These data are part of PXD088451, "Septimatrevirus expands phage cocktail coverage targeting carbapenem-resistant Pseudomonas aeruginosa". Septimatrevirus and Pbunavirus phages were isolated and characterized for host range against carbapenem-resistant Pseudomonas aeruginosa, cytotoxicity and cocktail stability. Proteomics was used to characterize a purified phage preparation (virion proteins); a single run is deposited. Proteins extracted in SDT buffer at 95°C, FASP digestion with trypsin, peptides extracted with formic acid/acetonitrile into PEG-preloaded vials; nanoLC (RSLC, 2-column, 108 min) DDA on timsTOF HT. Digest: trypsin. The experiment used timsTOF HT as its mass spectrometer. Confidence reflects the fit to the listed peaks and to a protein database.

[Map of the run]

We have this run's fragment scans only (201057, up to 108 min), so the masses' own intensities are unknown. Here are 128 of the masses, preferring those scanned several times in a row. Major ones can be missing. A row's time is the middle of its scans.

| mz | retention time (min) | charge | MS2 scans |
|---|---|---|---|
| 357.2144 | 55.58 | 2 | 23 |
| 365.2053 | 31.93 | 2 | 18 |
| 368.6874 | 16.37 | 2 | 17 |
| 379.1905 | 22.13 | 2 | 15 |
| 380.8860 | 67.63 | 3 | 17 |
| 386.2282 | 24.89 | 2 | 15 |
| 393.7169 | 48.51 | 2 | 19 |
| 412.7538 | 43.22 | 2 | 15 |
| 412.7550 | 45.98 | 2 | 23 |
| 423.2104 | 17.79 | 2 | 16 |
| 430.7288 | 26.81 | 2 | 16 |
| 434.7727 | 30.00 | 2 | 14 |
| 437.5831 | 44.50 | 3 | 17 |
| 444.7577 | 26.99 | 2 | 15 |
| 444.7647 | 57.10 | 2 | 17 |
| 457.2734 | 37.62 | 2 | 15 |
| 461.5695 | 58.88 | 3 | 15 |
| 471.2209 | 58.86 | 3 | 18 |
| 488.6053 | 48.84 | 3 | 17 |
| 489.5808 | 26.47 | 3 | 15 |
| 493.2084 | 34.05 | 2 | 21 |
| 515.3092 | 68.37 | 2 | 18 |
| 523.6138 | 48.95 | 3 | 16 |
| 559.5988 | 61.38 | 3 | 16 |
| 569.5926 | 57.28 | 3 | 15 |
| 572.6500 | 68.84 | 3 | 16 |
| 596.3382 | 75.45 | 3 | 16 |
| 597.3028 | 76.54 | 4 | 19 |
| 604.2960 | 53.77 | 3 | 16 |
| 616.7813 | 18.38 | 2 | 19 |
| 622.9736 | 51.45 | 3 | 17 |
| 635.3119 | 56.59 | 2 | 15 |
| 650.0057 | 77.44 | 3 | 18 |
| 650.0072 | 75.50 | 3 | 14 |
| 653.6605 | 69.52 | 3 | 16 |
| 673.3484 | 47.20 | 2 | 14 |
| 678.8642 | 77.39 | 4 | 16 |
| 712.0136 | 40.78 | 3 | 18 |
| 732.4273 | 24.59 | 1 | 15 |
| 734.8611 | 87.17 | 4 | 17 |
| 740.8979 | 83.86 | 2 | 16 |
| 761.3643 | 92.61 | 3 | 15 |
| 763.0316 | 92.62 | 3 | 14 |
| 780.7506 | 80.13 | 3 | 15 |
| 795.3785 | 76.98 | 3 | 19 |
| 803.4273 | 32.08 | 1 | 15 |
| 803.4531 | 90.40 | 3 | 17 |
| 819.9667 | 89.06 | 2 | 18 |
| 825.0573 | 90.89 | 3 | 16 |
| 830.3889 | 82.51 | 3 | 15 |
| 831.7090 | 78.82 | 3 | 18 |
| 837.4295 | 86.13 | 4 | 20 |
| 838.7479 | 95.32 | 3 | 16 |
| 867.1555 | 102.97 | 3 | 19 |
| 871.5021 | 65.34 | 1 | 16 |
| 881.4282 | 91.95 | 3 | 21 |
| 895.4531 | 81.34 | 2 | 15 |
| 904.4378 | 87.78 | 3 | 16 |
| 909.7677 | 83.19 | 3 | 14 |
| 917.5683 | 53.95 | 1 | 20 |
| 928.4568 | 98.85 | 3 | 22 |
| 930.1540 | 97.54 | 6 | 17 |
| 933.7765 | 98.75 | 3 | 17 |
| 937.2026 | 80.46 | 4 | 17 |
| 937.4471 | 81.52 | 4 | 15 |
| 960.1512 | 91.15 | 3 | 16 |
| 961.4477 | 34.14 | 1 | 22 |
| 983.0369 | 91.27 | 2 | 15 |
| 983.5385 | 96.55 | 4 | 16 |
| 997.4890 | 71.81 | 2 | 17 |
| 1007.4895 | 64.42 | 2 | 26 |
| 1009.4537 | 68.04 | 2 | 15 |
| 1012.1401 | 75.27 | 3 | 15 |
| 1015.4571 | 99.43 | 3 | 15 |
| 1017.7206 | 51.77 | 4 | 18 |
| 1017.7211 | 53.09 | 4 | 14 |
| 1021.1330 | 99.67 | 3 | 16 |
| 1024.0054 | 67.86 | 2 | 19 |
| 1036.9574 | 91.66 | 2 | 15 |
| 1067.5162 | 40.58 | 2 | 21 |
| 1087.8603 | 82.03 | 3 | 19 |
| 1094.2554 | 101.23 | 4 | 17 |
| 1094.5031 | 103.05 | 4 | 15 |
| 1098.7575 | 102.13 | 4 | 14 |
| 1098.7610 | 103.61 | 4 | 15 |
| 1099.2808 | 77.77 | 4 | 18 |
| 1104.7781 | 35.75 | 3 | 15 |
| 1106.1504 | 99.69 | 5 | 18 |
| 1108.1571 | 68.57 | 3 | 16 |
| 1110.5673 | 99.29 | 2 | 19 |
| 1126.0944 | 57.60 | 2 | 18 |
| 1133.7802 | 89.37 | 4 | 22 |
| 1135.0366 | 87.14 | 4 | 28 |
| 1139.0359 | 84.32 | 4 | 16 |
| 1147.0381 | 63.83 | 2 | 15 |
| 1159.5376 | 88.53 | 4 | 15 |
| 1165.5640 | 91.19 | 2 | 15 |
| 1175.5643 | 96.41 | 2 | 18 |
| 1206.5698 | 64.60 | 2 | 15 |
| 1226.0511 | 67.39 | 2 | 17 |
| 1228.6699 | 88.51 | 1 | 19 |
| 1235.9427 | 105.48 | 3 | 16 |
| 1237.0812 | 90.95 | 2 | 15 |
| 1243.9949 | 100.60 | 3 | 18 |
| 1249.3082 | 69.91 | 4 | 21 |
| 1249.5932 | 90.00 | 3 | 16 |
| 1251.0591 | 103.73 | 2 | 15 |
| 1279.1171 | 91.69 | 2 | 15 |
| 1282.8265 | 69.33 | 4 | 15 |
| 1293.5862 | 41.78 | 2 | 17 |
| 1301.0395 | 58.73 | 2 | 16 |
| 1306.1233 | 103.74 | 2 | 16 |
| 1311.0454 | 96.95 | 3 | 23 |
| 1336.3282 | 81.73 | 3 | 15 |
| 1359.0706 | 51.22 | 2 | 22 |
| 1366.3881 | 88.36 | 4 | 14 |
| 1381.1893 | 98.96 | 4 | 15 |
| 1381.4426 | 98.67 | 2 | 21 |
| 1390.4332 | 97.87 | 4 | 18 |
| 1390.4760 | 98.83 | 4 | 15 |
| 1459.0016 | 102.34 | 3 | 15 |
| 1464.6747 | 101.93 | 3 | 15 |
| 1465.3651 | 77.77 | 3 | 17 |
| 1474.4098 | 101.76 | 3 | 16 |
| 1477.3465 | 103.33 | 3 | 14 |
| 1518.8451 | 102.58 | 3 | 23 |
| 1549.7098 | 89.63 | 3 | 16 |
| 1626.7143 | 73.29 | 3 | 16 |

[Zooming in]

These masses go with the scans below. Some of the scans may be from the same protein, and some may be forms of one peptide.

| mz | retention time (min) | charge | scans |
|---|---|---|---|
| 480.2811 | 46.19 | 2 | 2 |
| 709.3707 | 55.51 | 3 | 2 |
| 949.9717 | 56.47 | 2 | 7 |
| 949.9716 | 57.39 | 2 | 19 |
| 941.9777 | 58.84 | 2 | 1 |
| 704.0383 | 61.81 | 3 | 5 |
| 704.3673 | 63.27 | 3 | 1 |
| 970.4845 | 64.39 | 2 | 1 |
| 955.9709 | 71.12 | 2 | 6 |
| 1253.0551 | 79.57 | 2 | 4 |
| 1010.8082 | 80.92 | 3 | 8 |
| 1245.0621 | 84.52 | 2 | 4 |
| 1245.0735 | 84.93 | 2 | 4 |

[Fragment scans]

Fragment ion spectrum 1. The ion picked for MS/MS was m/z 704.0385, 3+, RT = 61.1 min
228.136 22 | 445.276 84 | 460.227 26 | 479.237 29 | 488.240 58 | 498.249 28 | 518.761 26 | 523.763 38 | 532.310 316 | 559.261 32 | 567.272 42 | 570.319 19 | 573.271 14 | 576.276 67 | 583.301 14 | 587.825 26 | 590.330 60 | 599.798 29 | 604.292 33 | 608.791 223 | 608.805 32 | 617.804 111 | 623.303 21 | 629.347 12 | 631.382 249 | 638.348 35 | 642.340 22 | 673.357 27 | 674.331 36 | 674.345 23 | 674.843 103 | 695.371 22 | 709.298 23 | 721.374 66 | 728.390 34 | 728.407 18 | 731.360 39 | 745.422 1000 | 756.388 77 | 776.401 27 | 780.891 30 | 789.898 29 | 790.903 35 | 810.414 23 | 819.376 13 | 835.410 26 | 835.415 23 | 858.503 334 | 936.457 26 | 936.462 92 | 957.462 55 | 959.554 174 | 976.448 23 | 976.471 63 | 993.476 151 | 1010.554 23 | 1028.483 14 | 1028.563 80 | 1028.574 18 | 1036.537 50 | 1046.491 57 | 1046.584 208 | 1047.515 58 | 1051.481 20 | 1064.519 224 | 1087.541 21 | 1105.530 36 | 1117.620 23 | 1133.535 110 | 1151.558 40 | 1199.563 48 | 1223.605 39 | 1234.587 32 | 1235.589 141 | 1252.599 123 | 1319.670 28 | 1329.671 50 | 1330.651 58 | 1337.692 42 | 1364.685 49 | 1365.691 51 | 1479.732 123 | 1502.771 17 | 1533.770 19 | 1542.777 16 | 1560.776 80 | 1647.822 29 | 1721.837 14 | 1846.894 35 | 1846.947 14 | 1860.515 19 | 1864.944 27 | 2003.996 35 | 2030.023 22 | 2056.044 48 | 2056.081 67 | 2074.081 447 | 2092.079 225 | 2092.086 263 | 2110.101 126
Fragment assignments: 228.136 -> internal-IN, 445.276 -> y5, 460.227 -> b8-NH3++, 488.240 -> b9-H2O++, 523.763 -> b10-H2O++, 532.310 -> y6, 567.272 -> b11-H2O++, 576.276 -> b11++, 587.825 -> y13++, 590.330 -> b5, 617.804 -> b12-H2O++, 629.347 -> y14-H2O++, 631.382 -> y7, 638.348 -> y14++, 674.345 -> b13-H2O++, 695.371 -> y15++, 721.374 -> b6, 728.390 -> y8-NH3, 731.360 -> b14-H2O++, 745.422 -> y8, 780.891 -> b15-H2O++, 789.898 -> b15++, 835.415 -> b7, 858.503 -> y9, 936.462 -> b8, 959.554 -> y10, 976.448 -> b9-NH3, 993.476 -> b9, 1028.574 -> y11-H2O, 1046.584 -> y11, 1064.519 -> b10, 1117.620 -> y12, 1133.535 -> b11-H2O, 1151.558 -> b11, 1234.587 -> b12-H2O, 1252.599 -> b12, 1337.692 -> a13, 1365.691 -> b13, 1479.732 -> b14, 1502.771 -> y16-H2O, 1560.776 -> b15-H2O, 1647.822 -> b16-H2O, 1864.944 -> y19-H2O, 2110.101 -> prec
Top candidate: VKFNTMNTGASTINVSGLGAK [0.99]

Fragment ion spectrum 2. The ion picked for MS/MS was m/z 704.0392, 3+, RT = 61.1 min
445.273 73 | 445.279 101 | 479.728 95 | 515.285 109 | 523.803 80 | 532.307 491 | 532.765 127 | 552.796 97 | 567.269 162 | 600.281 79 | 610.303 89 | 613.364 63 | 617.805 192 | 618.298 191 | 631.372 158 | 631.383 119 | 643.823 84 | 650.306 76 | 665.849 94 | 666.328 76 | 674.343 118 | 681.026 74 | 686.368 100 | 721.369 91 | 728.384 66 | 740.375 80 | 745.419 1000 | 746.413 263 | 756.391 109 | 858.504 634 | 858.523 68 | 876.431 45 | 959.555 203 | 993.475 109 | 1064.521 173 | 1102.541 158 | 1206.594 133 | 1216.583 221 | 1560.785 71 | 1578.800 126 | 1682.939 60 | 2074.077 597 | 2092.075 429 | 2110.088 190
The same precursor as scan 1 and at about the same time. The peaks in common include scan 1's b9, b10, y5, y6, y7, y8, y9 and y10.
Fragment assignments: 445.279 -> y5, 515.285 -> y6-NH3, 523.803 -> y11++, 532.307 -> y6, 532.765 -> b10++, 567.269 -> b11-H2O++, 613.364 -> y7-H2O, 617.805 -> b12-H2O++, 618.298 -> b12-NH3++, 631.372 -> y7, 674.343 -> b13-H2O++, 686.368 -> y15-H2O++, 721.369 -> b6, 728.384 -> y8-NH3, 740.375 -> b14++, 745.419 -> y8, 858.504 -> y9, 959.555 -> y10, 993.475 -> b9, 1064.521 -> b10, 1560.785 -> b15-H2O, 1578.800 -> b15, 2110.088 -> prec
Top candidate: VKFNTMNTGASTINVSGLGAK [0.90]

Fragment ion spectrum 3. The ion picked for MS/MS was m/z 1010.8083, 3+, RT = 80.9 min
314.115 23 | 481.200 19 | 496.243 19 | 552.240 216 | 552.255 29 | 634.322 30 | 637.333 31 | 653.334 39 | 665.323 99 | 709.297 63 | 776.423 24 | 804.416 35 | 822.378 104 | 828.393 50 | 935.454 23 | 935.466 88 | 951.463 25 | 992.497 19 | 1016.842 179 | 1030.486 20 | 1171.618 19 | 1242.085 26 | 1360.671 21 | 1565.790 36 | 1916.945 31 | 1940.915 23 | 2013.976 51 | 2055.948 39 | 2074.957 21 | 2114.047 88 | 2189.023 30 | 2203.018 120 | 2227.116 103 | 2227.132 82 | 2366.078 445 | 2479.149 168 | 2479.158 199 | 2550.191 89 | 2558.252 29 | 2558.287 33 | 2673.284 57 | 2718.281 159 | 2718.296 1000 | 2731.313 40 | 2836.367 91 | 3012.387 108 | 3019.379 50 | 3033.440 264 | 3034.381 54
Fragment assignments: 496.243 -> y9++, 552.240 -> b7, 634.322 -> y11++, 637.333 -> a8, 665.323 -> b8, 828.393 -> b9, 1940.915 -> y17, 2055.948 -> y18, 2203.018 -> y19, 2366.078 -> y20, 2479.158 -> y21
Top candidate: GGGEPAT[Dehydrated]IYFDNSQTGWYLGMDKDGQLK [0.25]; else GGGE[Dehydrated]PATIYFDNSQTGWYLGMDKDGQLK [0.15]
Too few site-determining ions to place the modification firmly.

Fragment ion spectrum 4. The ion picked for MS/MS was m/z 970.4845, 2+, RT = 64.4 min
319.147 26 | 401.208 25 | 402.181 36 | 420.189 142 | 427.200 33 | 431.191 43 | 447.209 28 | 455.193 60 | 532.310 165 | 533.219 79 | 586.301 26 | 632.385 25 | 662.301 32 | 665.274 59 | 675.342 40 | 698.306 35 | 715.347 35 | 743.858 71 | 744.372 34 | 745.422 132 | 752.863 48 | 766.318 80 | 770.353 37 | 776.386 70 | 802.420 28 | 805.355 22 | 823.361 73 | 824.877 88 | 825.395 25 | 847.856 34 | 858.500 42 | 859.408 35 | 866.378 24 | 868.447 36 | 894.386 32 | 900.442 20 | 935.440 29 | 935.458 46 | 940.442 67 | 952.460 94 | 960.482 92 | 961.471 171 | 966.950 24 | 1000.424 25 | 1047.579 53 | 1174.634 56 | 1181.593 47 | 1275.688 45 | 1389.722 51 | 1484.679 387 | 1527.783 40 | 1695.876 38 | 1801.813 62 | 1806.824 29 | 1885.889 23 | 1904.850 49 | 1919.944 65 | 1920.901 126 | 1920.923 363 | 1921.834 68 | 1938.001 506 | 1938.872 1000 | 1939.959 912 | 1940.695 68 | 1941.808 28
Compared with scan 1, this peptide measures about 170.14 Da lighter. Shared peaks include scan 1's y6, y8 and y9. Shifted by that mass: that scan's b5 to 420.189 (b3 here), b7 to 665.274 (b5 here), b8 to 766.318 (b6 here), b10 to 894.386 (b8 here).
Fragment assignments: 402.181 -> b3-H2O, 420.189 -> b3, 532.310 -> y6, 533.219 -> b4-H2O, 665.274 -> b5, 745.422 -> y8, 766.318 -> b6, 802.420 -> y17-H2O++, 858.500 -> y9, 866.378 -> a8, 868.447 -> y18++, 894.386 -> b8, 961.471 -> prec-H2O++, 1174.634 -> y13, 1275.688 -> y14, 1389.722 -> y15, 1939.959 -> prec
Top candidate: [Carbamidomethyl]-FNTMNTGASTINVSGLGAK [0.90]

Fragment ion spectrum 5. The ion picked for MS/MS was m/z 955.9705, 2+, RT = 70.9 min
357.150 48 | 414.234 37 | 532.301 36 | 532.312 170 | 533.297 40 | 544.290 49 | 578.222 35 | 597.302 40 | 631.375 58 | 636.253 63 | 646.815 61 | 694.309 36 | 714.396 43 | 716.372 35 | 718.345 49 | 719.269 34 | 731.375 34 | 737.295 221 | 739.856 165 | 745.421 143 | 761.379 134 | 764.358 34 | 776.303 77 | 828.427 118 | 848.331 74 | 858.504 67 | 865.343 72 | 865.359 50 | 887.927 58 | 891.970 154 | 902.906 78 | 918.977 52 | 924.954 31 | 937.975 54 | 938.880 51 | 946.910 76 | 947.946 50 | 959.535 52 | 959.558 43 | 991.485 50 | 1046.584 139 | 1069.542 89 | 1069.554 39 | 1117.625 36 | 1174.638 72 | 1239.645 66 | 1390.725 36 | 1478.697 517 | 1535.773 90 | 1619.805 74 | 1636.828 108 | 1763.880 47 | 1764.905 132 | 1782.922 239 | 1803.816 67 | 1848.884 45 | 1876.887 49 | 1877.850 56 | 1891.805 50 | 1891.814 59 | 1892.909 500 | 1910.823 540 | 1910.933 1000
Compared with scan 4, this peptide measures about 29.03 Da lighter. Shared peaks include scan 4's y6, y8, y9 and y13. Shifted by that mass: scan 4's b5 to 636.253, b6 to 737.295, b8 to 865.343.
Fragment assignments: 532.312 -> y6, 631.375 -> y7, 636.253 -> b5, 719.269 -> b6-H2O, 737.295 -> b6, 745.421 -> y8, 776.303 -> b7-H2O, 848.331 -> b8-NH3, 858.504 -> y9, 865.343 -> b8, 959.558 -> y10, 1046.584 -> y11, 1117.625 -> y12, 1174.638 -> y13, 1910.933 -> prec
Top candidate: [Formyl]-FNTMNTGASTINVSGLGAK [0.85]

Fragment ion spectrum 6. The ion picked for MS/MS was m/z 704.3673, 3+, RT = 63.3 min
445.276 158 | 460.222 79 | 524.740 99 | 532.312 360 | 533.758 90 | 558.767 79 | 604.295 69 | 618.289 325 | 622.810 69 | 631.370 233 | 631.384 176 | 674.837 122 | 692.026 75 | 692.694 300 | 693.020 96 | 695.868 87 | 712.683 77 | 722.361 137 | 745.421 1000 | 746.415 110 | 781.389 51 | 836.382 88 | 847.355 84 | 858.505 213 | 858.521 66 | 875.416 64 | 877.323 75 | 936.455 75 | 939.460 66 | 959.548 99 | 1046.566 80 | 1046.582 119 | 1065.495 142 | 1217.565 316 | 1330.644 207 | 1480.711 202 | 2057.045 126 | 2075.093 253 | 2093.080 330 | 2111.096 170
Against scan 2, the neutral mass is about 0.98 Da heavier. The peaks in common include scan 2's y5, y6, y7, y8, y9 and y10. Moved by the same mass: scan 2's b6 to 722.361, b10 to 1065.495.
Fragment assignments: 445.276 -> y5, 460.222 -> b8-H2O++, 524.740 -> b10-NH3++, 532.312 -> y6, 618.289 -> b12-H2O++, 631.384 -> y7, 674.837 -> b13-H2O++, 722.361 -> b6, 745.421 -> y8, 781.389 -> b15-H2O++, 836.382 -> b7, 858.505 -> y9, 959.548 -> y10, 1046.582 -> y11, 1065.495 -> b10, 1480.711 -> b14
Top candidate: VKFN[Deamidated]TMNTGASTINVSGLGAK [0.60]; else VKFNTMN[Deamidated]TGASTINVSGLGAK [0.20]
Too few site-determining ions to place the modification firmly.

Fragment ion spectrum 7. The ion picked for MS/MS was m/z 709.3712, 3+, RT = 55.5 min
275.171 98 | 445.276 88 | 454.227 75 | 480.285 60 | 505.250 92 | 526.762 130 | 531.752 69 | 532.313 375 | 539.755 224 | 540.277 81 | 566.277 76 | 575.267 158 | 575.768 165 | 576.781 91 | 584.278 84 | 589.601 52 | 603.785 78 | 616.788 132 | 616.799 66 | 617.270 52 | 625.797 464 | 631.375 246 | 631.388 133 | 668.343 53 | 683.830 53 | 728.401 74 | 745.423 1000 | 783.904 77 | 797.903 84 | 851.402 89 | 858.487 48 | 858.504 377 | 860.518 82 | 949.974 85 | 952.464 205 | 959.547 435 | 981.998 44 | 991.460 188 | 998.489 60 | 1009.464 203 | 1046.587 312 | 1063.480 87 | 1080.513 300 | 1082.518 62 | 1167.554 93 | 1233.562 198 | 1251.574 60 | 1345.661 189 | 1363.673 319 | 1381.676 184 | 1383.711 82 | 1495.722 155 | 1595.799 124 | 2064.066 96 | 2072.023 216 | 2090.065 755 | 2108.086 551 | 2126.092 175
Compared with scan 2, this peptide measures about 16.00 Da heavier. The peaks in common include that scan's y5, y6, y7, y8, y9 and y10. Shifted by that mass: scan 2's b9 to 1009.464, b10 to 1080.513.
Fragment assignments: 275.171 -> y3, 445.276 -> y5, 480.285 -> y10++, 505.250 -> b9++, 531.752 -> b10-H2O++, 532.313 -> y6, 575.267 -> b11-H2O++, 575.768 -> b11-NH3++, 584.278 -> b11++, 625.797 -> b12-H2O++, 631.375 -> y7, 728.401 -> y8-NH3, 745.423 -> y8, 797.903 -> b15++, 851.402 -> b7, 858.504 -> y9, 949.974 -> y19++, 952.464 -> b8, 959.547 -> y10, 981.998 -> b20-NH3++, 991.460 -> b9-H2O, 1009.464 -> b9, 1046.587 -> y11, 1063.480 -> b10-NH3, 1080.513 -> b10, 1167.554 -> b11, 1251.574 -> b12-NH3, 1363.673 -> b13-H2O, 1381.676 -> b13, 1495.722 -> b14, 2126.092 -> prec
Top candidate: VKFNTM[Oxidation]NTGASTINVSGLGAK [0.99]

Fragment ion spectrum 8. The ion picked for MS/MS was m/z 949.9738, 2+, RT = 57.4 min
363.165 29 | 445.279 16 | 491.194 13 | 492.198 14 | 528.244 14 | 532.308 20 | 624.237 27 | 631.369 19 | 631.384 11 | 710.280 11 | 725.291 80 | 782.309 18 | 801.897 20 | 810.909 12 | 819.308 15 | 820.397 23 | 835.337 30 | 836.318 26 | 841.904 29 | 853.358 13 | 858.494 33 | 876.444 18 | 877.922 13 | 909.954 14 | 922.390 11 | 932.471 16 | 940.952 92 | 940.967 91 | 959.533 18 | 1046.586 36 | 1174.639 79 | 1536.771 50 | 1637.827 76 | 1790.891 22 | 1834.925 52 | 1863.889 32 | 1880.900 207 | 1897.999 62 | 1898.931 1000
Against scan 4, this peptide measures about 41.02 Da lighter. The peaks in common include that scan's y6, y9 and y13. Shifted by that mass: scan 4's b6 to 725.291, b8 to 853.358.
Fragment assignments: 363.165 -> b3, 445.279 -> y5, 492.198 -> b4-H2O, 532.308 -> y6, 624.237 -> b5, 631.384 -> y7, 725.291 -> b6, 782.309 -> b7, 810.909 -> y17-NH3++, 835.337 -> b8-H2O, 836.318 -> b8-NH3, 853.358 -> b8, 858.494 -> y9, 876.444 -> y18++, 922.390 -> b9-H2O, 940.967 -> prec-H2O++, 1046.586 -> y11, 1174.639 -> y13, 1536.771 -> y16, 1637.827 -> y17, 1898.931 -> prec
Top candidate: FNTM[Oxidation]NTGASTINVSGLGAK [0.99]

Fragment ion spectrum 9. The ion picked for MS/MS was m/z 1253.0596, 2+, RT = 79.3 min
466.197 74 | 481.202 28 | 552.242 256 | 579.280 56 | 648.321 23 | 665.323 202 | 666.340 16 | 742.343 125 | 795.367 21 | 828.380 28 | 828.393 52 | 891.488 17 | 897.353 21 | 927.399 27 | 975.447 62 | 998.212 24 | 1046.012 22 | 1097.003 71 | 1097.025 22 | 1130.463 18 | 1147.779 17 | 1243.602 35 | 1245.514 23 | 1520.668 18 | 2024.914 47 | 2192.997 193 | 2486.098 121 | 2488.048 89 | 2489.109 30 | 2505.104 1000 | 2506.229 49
Fragment assignments: 466.197 -> y4, 552.242 -> b7, 579.280 -> y5, 665.323 -> b8, 742.343 -> y6, 828.393 -> b9, 975.447 -> b10, 1520.668 -> b15, 2505.104 -> prec
Top candidate: GGGEPAT[Dehydrated]IYFDNSQTGWYLGM[Oxidation]DK [0.20]; else GGGE[Dehydrated]PATIYFDNSQTGWYLGM[Oxidation]DK [0.10]
Too few site-determining ions to place the modification firmly.

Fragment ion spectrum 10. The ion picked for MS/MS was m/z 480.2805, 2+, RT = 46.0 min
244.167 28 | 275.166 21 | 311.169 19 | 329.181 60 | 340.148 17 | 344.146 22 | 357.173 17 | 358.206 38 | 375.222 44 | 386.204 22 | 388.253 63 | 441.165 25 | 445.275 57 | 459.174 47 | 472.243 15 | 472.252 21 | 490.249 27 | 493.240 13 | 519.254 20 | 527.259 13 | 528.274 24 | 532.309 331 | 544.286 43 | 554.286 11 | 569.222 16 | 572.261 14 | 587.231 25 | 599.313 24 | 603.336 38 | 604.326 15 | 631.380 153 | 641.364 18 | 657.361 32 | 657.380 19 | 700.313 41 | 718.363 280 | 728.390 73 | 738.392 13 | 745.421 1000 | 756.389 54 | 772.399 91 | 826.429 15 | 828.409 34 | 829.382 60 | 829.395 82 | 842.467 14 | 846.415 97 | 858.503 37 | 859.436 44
Relative to scan 4, this peptide measures about 980.41 Da lighter. Shared peaks include scan 4's y6, y8 and y9.
Fragment assignments: 275.166 -> y3, 311.169 -> b3-H2O, 329.181 -> b3, 388.253 -> y4, 445.275 -> y5, 532.309 -> y6, 554.286 -> b6-H2O, 631.380 -> y7, 728.390 -> y8-NH3, 745.421 -> y8, 858.503 -> y9
Top candidate: TINVSGLGAK [0.99]

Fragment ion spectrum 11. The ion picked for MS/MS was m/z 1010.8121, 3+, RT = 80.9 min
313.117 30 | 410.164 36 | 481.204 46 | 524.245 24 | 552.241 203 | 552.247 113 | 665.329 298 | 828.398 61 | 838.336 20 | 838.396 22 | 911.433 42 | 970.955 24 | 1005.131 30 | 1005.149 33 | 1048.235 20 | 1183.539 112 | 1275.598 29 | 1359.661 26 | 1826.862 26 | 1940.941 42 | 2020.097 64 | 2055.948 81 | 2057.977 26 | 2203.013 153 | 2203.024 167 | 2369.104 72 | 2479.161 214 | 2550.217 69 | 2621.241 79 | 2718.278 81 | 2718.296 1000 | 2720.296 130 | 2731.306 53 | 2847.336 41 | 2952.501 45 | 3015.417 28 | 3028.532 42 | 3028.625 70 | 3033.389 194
Fragment assignments: 524.245 -> a7, 552.241 -> b7, 665.329 -> b8, 828.398 -> b9, 970.955 -> y17++, 1005.131 -> prec-NH3+++, 1183.539 -> y20++, 1826.862 -> y16, 1940.941 -> y17, 2055.948 -> y18, 2203.013 -> y19, 2479.161 -> y21
Top candidate: GGGEPAT[Dehydrated]IYFDNSQTGWYLGMDKDGQLK [0.25]; else GGGE[Dehydrated]PATIYFDNSQTGWYLGMDKDGQLK [0.10]
Too few site-determining ions to place the modification firmly.

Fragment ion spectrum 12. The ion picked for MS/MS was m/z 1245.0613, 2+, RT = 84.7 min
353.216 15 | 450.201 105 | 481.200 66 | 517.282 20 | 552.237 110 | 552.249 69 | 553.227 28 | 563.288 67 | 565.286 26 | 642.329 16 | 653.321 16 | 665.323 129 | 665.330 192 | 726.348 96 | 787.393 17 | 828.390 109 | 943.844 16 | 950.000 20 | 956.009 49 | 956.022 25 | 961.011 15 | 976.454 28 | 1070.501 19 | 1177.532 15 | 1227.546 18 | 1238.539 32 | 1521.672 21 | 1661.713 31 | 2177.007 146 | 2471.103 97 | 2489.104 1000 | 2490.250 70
Fragment assignments: 450.201 -> y4, 552.237 -> b7, 563.288 -> y5, 665.323 -> b8, 726.348 -> y6, 828.390 -> b9, 1070.501 -> y9, 1661.713 -> y14, 2489.104 -> prec
Top candidate: GGGEPAT[Dehydrated]IYFDNSQTGWYLGMDK [0.20]; else GGGE[Dehydrated]PATIYFDNSQTGWYLGMDK [0.10]
Too few site-determining ions to place the modification firmly.

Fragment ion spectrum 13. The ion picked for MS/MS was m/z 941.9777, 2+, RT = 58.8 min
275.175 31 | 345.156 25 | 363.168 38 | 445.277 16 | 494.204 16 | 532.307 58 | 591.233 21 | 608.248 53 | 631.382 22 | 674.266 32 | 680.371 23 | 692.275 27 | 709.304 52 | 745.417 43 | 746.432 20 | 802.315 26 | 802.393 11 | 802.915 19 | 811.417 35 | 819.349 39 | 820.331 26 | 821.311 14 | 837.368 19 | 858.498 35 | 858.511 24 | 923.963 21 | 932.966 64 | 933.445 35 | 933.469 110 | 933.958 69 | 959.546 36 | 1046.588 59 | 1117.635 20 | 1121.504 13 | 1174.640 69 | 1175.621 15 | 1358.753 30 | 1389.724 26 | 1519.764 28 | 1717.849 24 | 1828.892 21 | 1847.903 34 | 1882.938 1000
Against scan 4, this peptide measures about 57.01 Da lighter. Recurring here: scan 4's y6, y8, y9, y13 and y15. Moved by the same mass: scan 4's b3 to 363.168, b5 to 608.248, b6 to 709.304, b8 to 837.368.
Fragment assignments: 275.175 -> y3, 345.156 -> b3-H2O, 363.168 -> b3, 445.277 -> y5, 494.204 -> b4, 532.307 -> y6, 591.233 -> b5-NH3, 608.248 -> b5, 631.382 -> y7, 692.275 -> b6-NH3, 709.304 -> b6, 745.417 -> y8, 802.915 -> y17-NH3++, 811.417 -> y17++, 819.349 -> b8-H2O, 820.331 -> b8-NH3, 837.368 -> b8, 858.498 -> y9, 932.966 -> prec-H2O++, 933.445 -> prec-NH3++, 933.469 -> prec-H2O++ iso1, 959.546 -> y10, 1046.588 -> y11, 1117.635 -> y12, 1121.504 -> b11-NH3, 1174.640 -> y13, 1389.724 -> y15, 1717.849 -> y18-H2O, 1882.938 -> prec
Top candidate: FNTMNTGASTINVSGLGAK [0.99]

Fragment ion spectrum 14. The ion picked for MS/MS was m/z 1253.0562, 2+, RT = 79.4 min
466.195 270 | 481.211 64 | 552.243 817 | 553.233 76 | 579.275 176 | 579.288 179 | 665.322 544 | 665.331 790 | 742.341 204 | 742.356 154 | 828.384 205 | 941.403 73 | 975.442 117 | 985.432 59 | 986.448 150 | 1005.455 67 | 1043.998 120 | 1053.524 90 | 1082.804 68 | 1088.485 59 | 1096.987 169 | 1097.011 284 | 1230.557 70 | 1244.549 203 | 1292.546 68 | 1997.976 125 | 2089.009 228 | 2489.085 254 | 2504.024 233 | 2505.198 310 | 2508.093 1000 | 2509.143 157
Fragment assignments: 466.195 -> y4, 481.211 -> internal-YLGM[Oxidation], 552.243 -> b7, 579.275 -> y5, 665.322 -> b8, 742.341 -> y6, 828.384 -> b9, 975.442 -> b10, 985.432 -> y8, 1244.549 -> prec-NH3++
Top candidate: GGGEPAT[Dehydrated]IYFDNSQTGWYLGM[Oxidation]DK [0.15]; else GGGE[Dehydrated]PATIYFDNSQTGWYLGM[Oxidation]DK [0.10]; else GGGEPATIYFDNSQT[Dehydrated]GWYLGM[Oxidation]DK [0.05]
Too few site-determining ions to place the modification firmly.

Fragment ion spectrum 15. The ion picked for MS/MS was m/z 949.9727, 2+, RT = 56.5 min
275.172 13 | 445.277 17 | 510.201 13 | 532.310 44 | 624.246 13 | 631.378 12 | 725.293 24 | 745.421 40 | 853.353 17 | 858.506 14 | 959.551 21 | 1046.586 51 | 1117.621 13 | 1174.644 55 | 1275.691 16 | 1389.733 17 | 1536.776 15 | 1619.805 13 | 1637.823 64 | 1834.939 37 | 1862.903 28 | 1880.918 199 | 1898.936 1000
The same precursor as scan 8. Recurring here: scan 8's y5, y6, y7, y9, y11, y13, y16 and y17.
Fragment assignments: 275.172 -> y3, 445.277 -> y5, 510.201 -> b4, 532.310 -> y6, 624.246 -> b5, 631.378 -> y7, 725.293 -> b6, 745.421 -> y8, 853.353 -> b8, 858.506 -> y9, 959.551 -> y10, 1046.586 -> y11, 1117.621 -> y12, 1174.644 -> y13, 1275.691 -> y14, 1389.733 -> y15, 1536.776 -> y16, 1619.805 -> y17-H2O, 1637.823 -> y17, 1898.936 -> prec
Top candidate: FNTM[Oxidation]NTGASTINVSGLGAK [0.99]

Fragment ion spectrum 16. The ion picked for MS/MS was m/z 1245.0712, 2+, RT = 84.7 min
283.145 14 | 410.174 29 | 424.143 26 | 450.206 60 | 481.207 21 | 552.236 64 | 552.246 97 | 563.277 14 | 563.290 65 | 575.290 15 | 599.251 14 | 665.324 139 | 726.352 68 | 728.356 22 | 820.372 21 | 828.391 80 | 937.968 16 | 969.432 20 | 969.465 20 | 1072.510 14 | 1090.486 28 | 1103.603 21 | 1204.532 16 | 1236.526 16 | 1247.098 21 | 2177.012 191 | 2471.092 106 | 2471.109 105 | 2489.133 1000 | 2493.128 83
Fragment assignments: 450.206 -> y4, 552.236 -> b7, 563.290 -> y5, 665.324 -> b8, 726.352 -> y6, 828.391 -> b9, 969.432 -> y16++, 969.465 -> y8, 1090.486 -> b11, 1204.532 -> b12, 1236.526 -> prec-NH3++
Top candidate: GGGEPAT[Dehydrated]IYFDNSQTGWYLGMDK [0.20]; else GGGE[Dehydrated]PATIYFDNSQTGWYLGMDK [0.10]
Too few site-determining ions to place the modification firmly.

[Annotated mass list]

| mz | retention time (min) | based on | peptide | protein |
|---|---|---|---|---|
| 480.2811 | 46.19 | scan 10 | TINVSGLGAK | a variant or close relative of Tail fiber protein (A0AB39AI84) |
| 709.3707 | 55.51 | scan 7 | VKFNTM[Oxidation]NTGASTINVSGLGAK | a variant or close relative of Tail fiber protein (A0AB39AI84) |
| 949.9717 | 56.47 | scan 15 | FNTM[Oxidation]NTGASTINVSGLGAK | a variant or close relative of Tail fiber protein (A0AB39AI84) |
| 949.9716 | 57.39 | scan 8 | FNTM[Oxidation]NTGASTINVSGLGAK | a variant or close relative of Tail fiber protein (A0AB39AI84) |
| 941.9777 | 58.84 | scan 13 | FNTMNTGASTINVSGLGAK | a variant or close relative of Tail fiber protein (A0AB39AI84) |
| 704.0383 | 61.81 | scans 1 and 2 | VKFNTMNTGASTINVSGLGAK | a variant or close relative of Tail fiber protein (A0AB39AI84) |
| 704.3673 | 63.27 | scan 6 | VKFN[Deamidated]TMNTGASTINVSGLGAK (uncertain) | a variant or close relative of Tail fiber protein (A0AB39AI84), if the peptide is right |
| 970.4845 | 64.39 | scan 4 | [Carbamidomethyl]-FNTMNTGASTINVSGLGAK | a variant or close relative of Tail fiber protein (A0AB39AI84) |
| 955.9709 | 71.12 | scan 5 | [Formyl]-FNTMNTGASTINVSGLGAK | a variant or close relative of Tail fiber protein (A0AB39AI84) |
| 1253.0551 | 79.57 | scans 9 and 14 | GGGEPAT[Dehydrated]IYFDNSQTGWYLGM[Oxidation]DK (only a guess) | a variant or close relative of Tail fiber protein (A0AB39AI84), if the peptide is right |
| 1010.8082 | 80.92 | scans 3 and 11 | GGGEPAT[Dehydrated]IYFDNSQTGWYLGMDKDGQLK (only a guess) | a variant or close relative of Tail fiber protein (A0AB39AI84), if the peptide is right |
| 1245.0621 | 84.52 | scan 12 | GGGEPAT[Dehydrated]IYFDNSQTGWYLGMDK (only a guess) | a variant or close relative of Tail fiber protein (A0AB39AI84), if the peptide is right |
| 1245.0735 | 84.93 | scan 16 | GGGEPAT[Dehydrated]IYFDNSQTGWYLGMDK (only a guess) | a variant or close relative of Tail fiber protein (A0AB39AI84), if the peptide is right |

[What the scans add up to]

- Scans 1, 2, 4, 5, 7, 8, 10, 13 and 15: 3 peptides of Tail fiber protein (A0AB39AI84, Pseudomonas phage Baskent_P2_ICU) or of its close relatives. Scans 3, 6, 9, 11, 12, 14 and 16 may belong here too.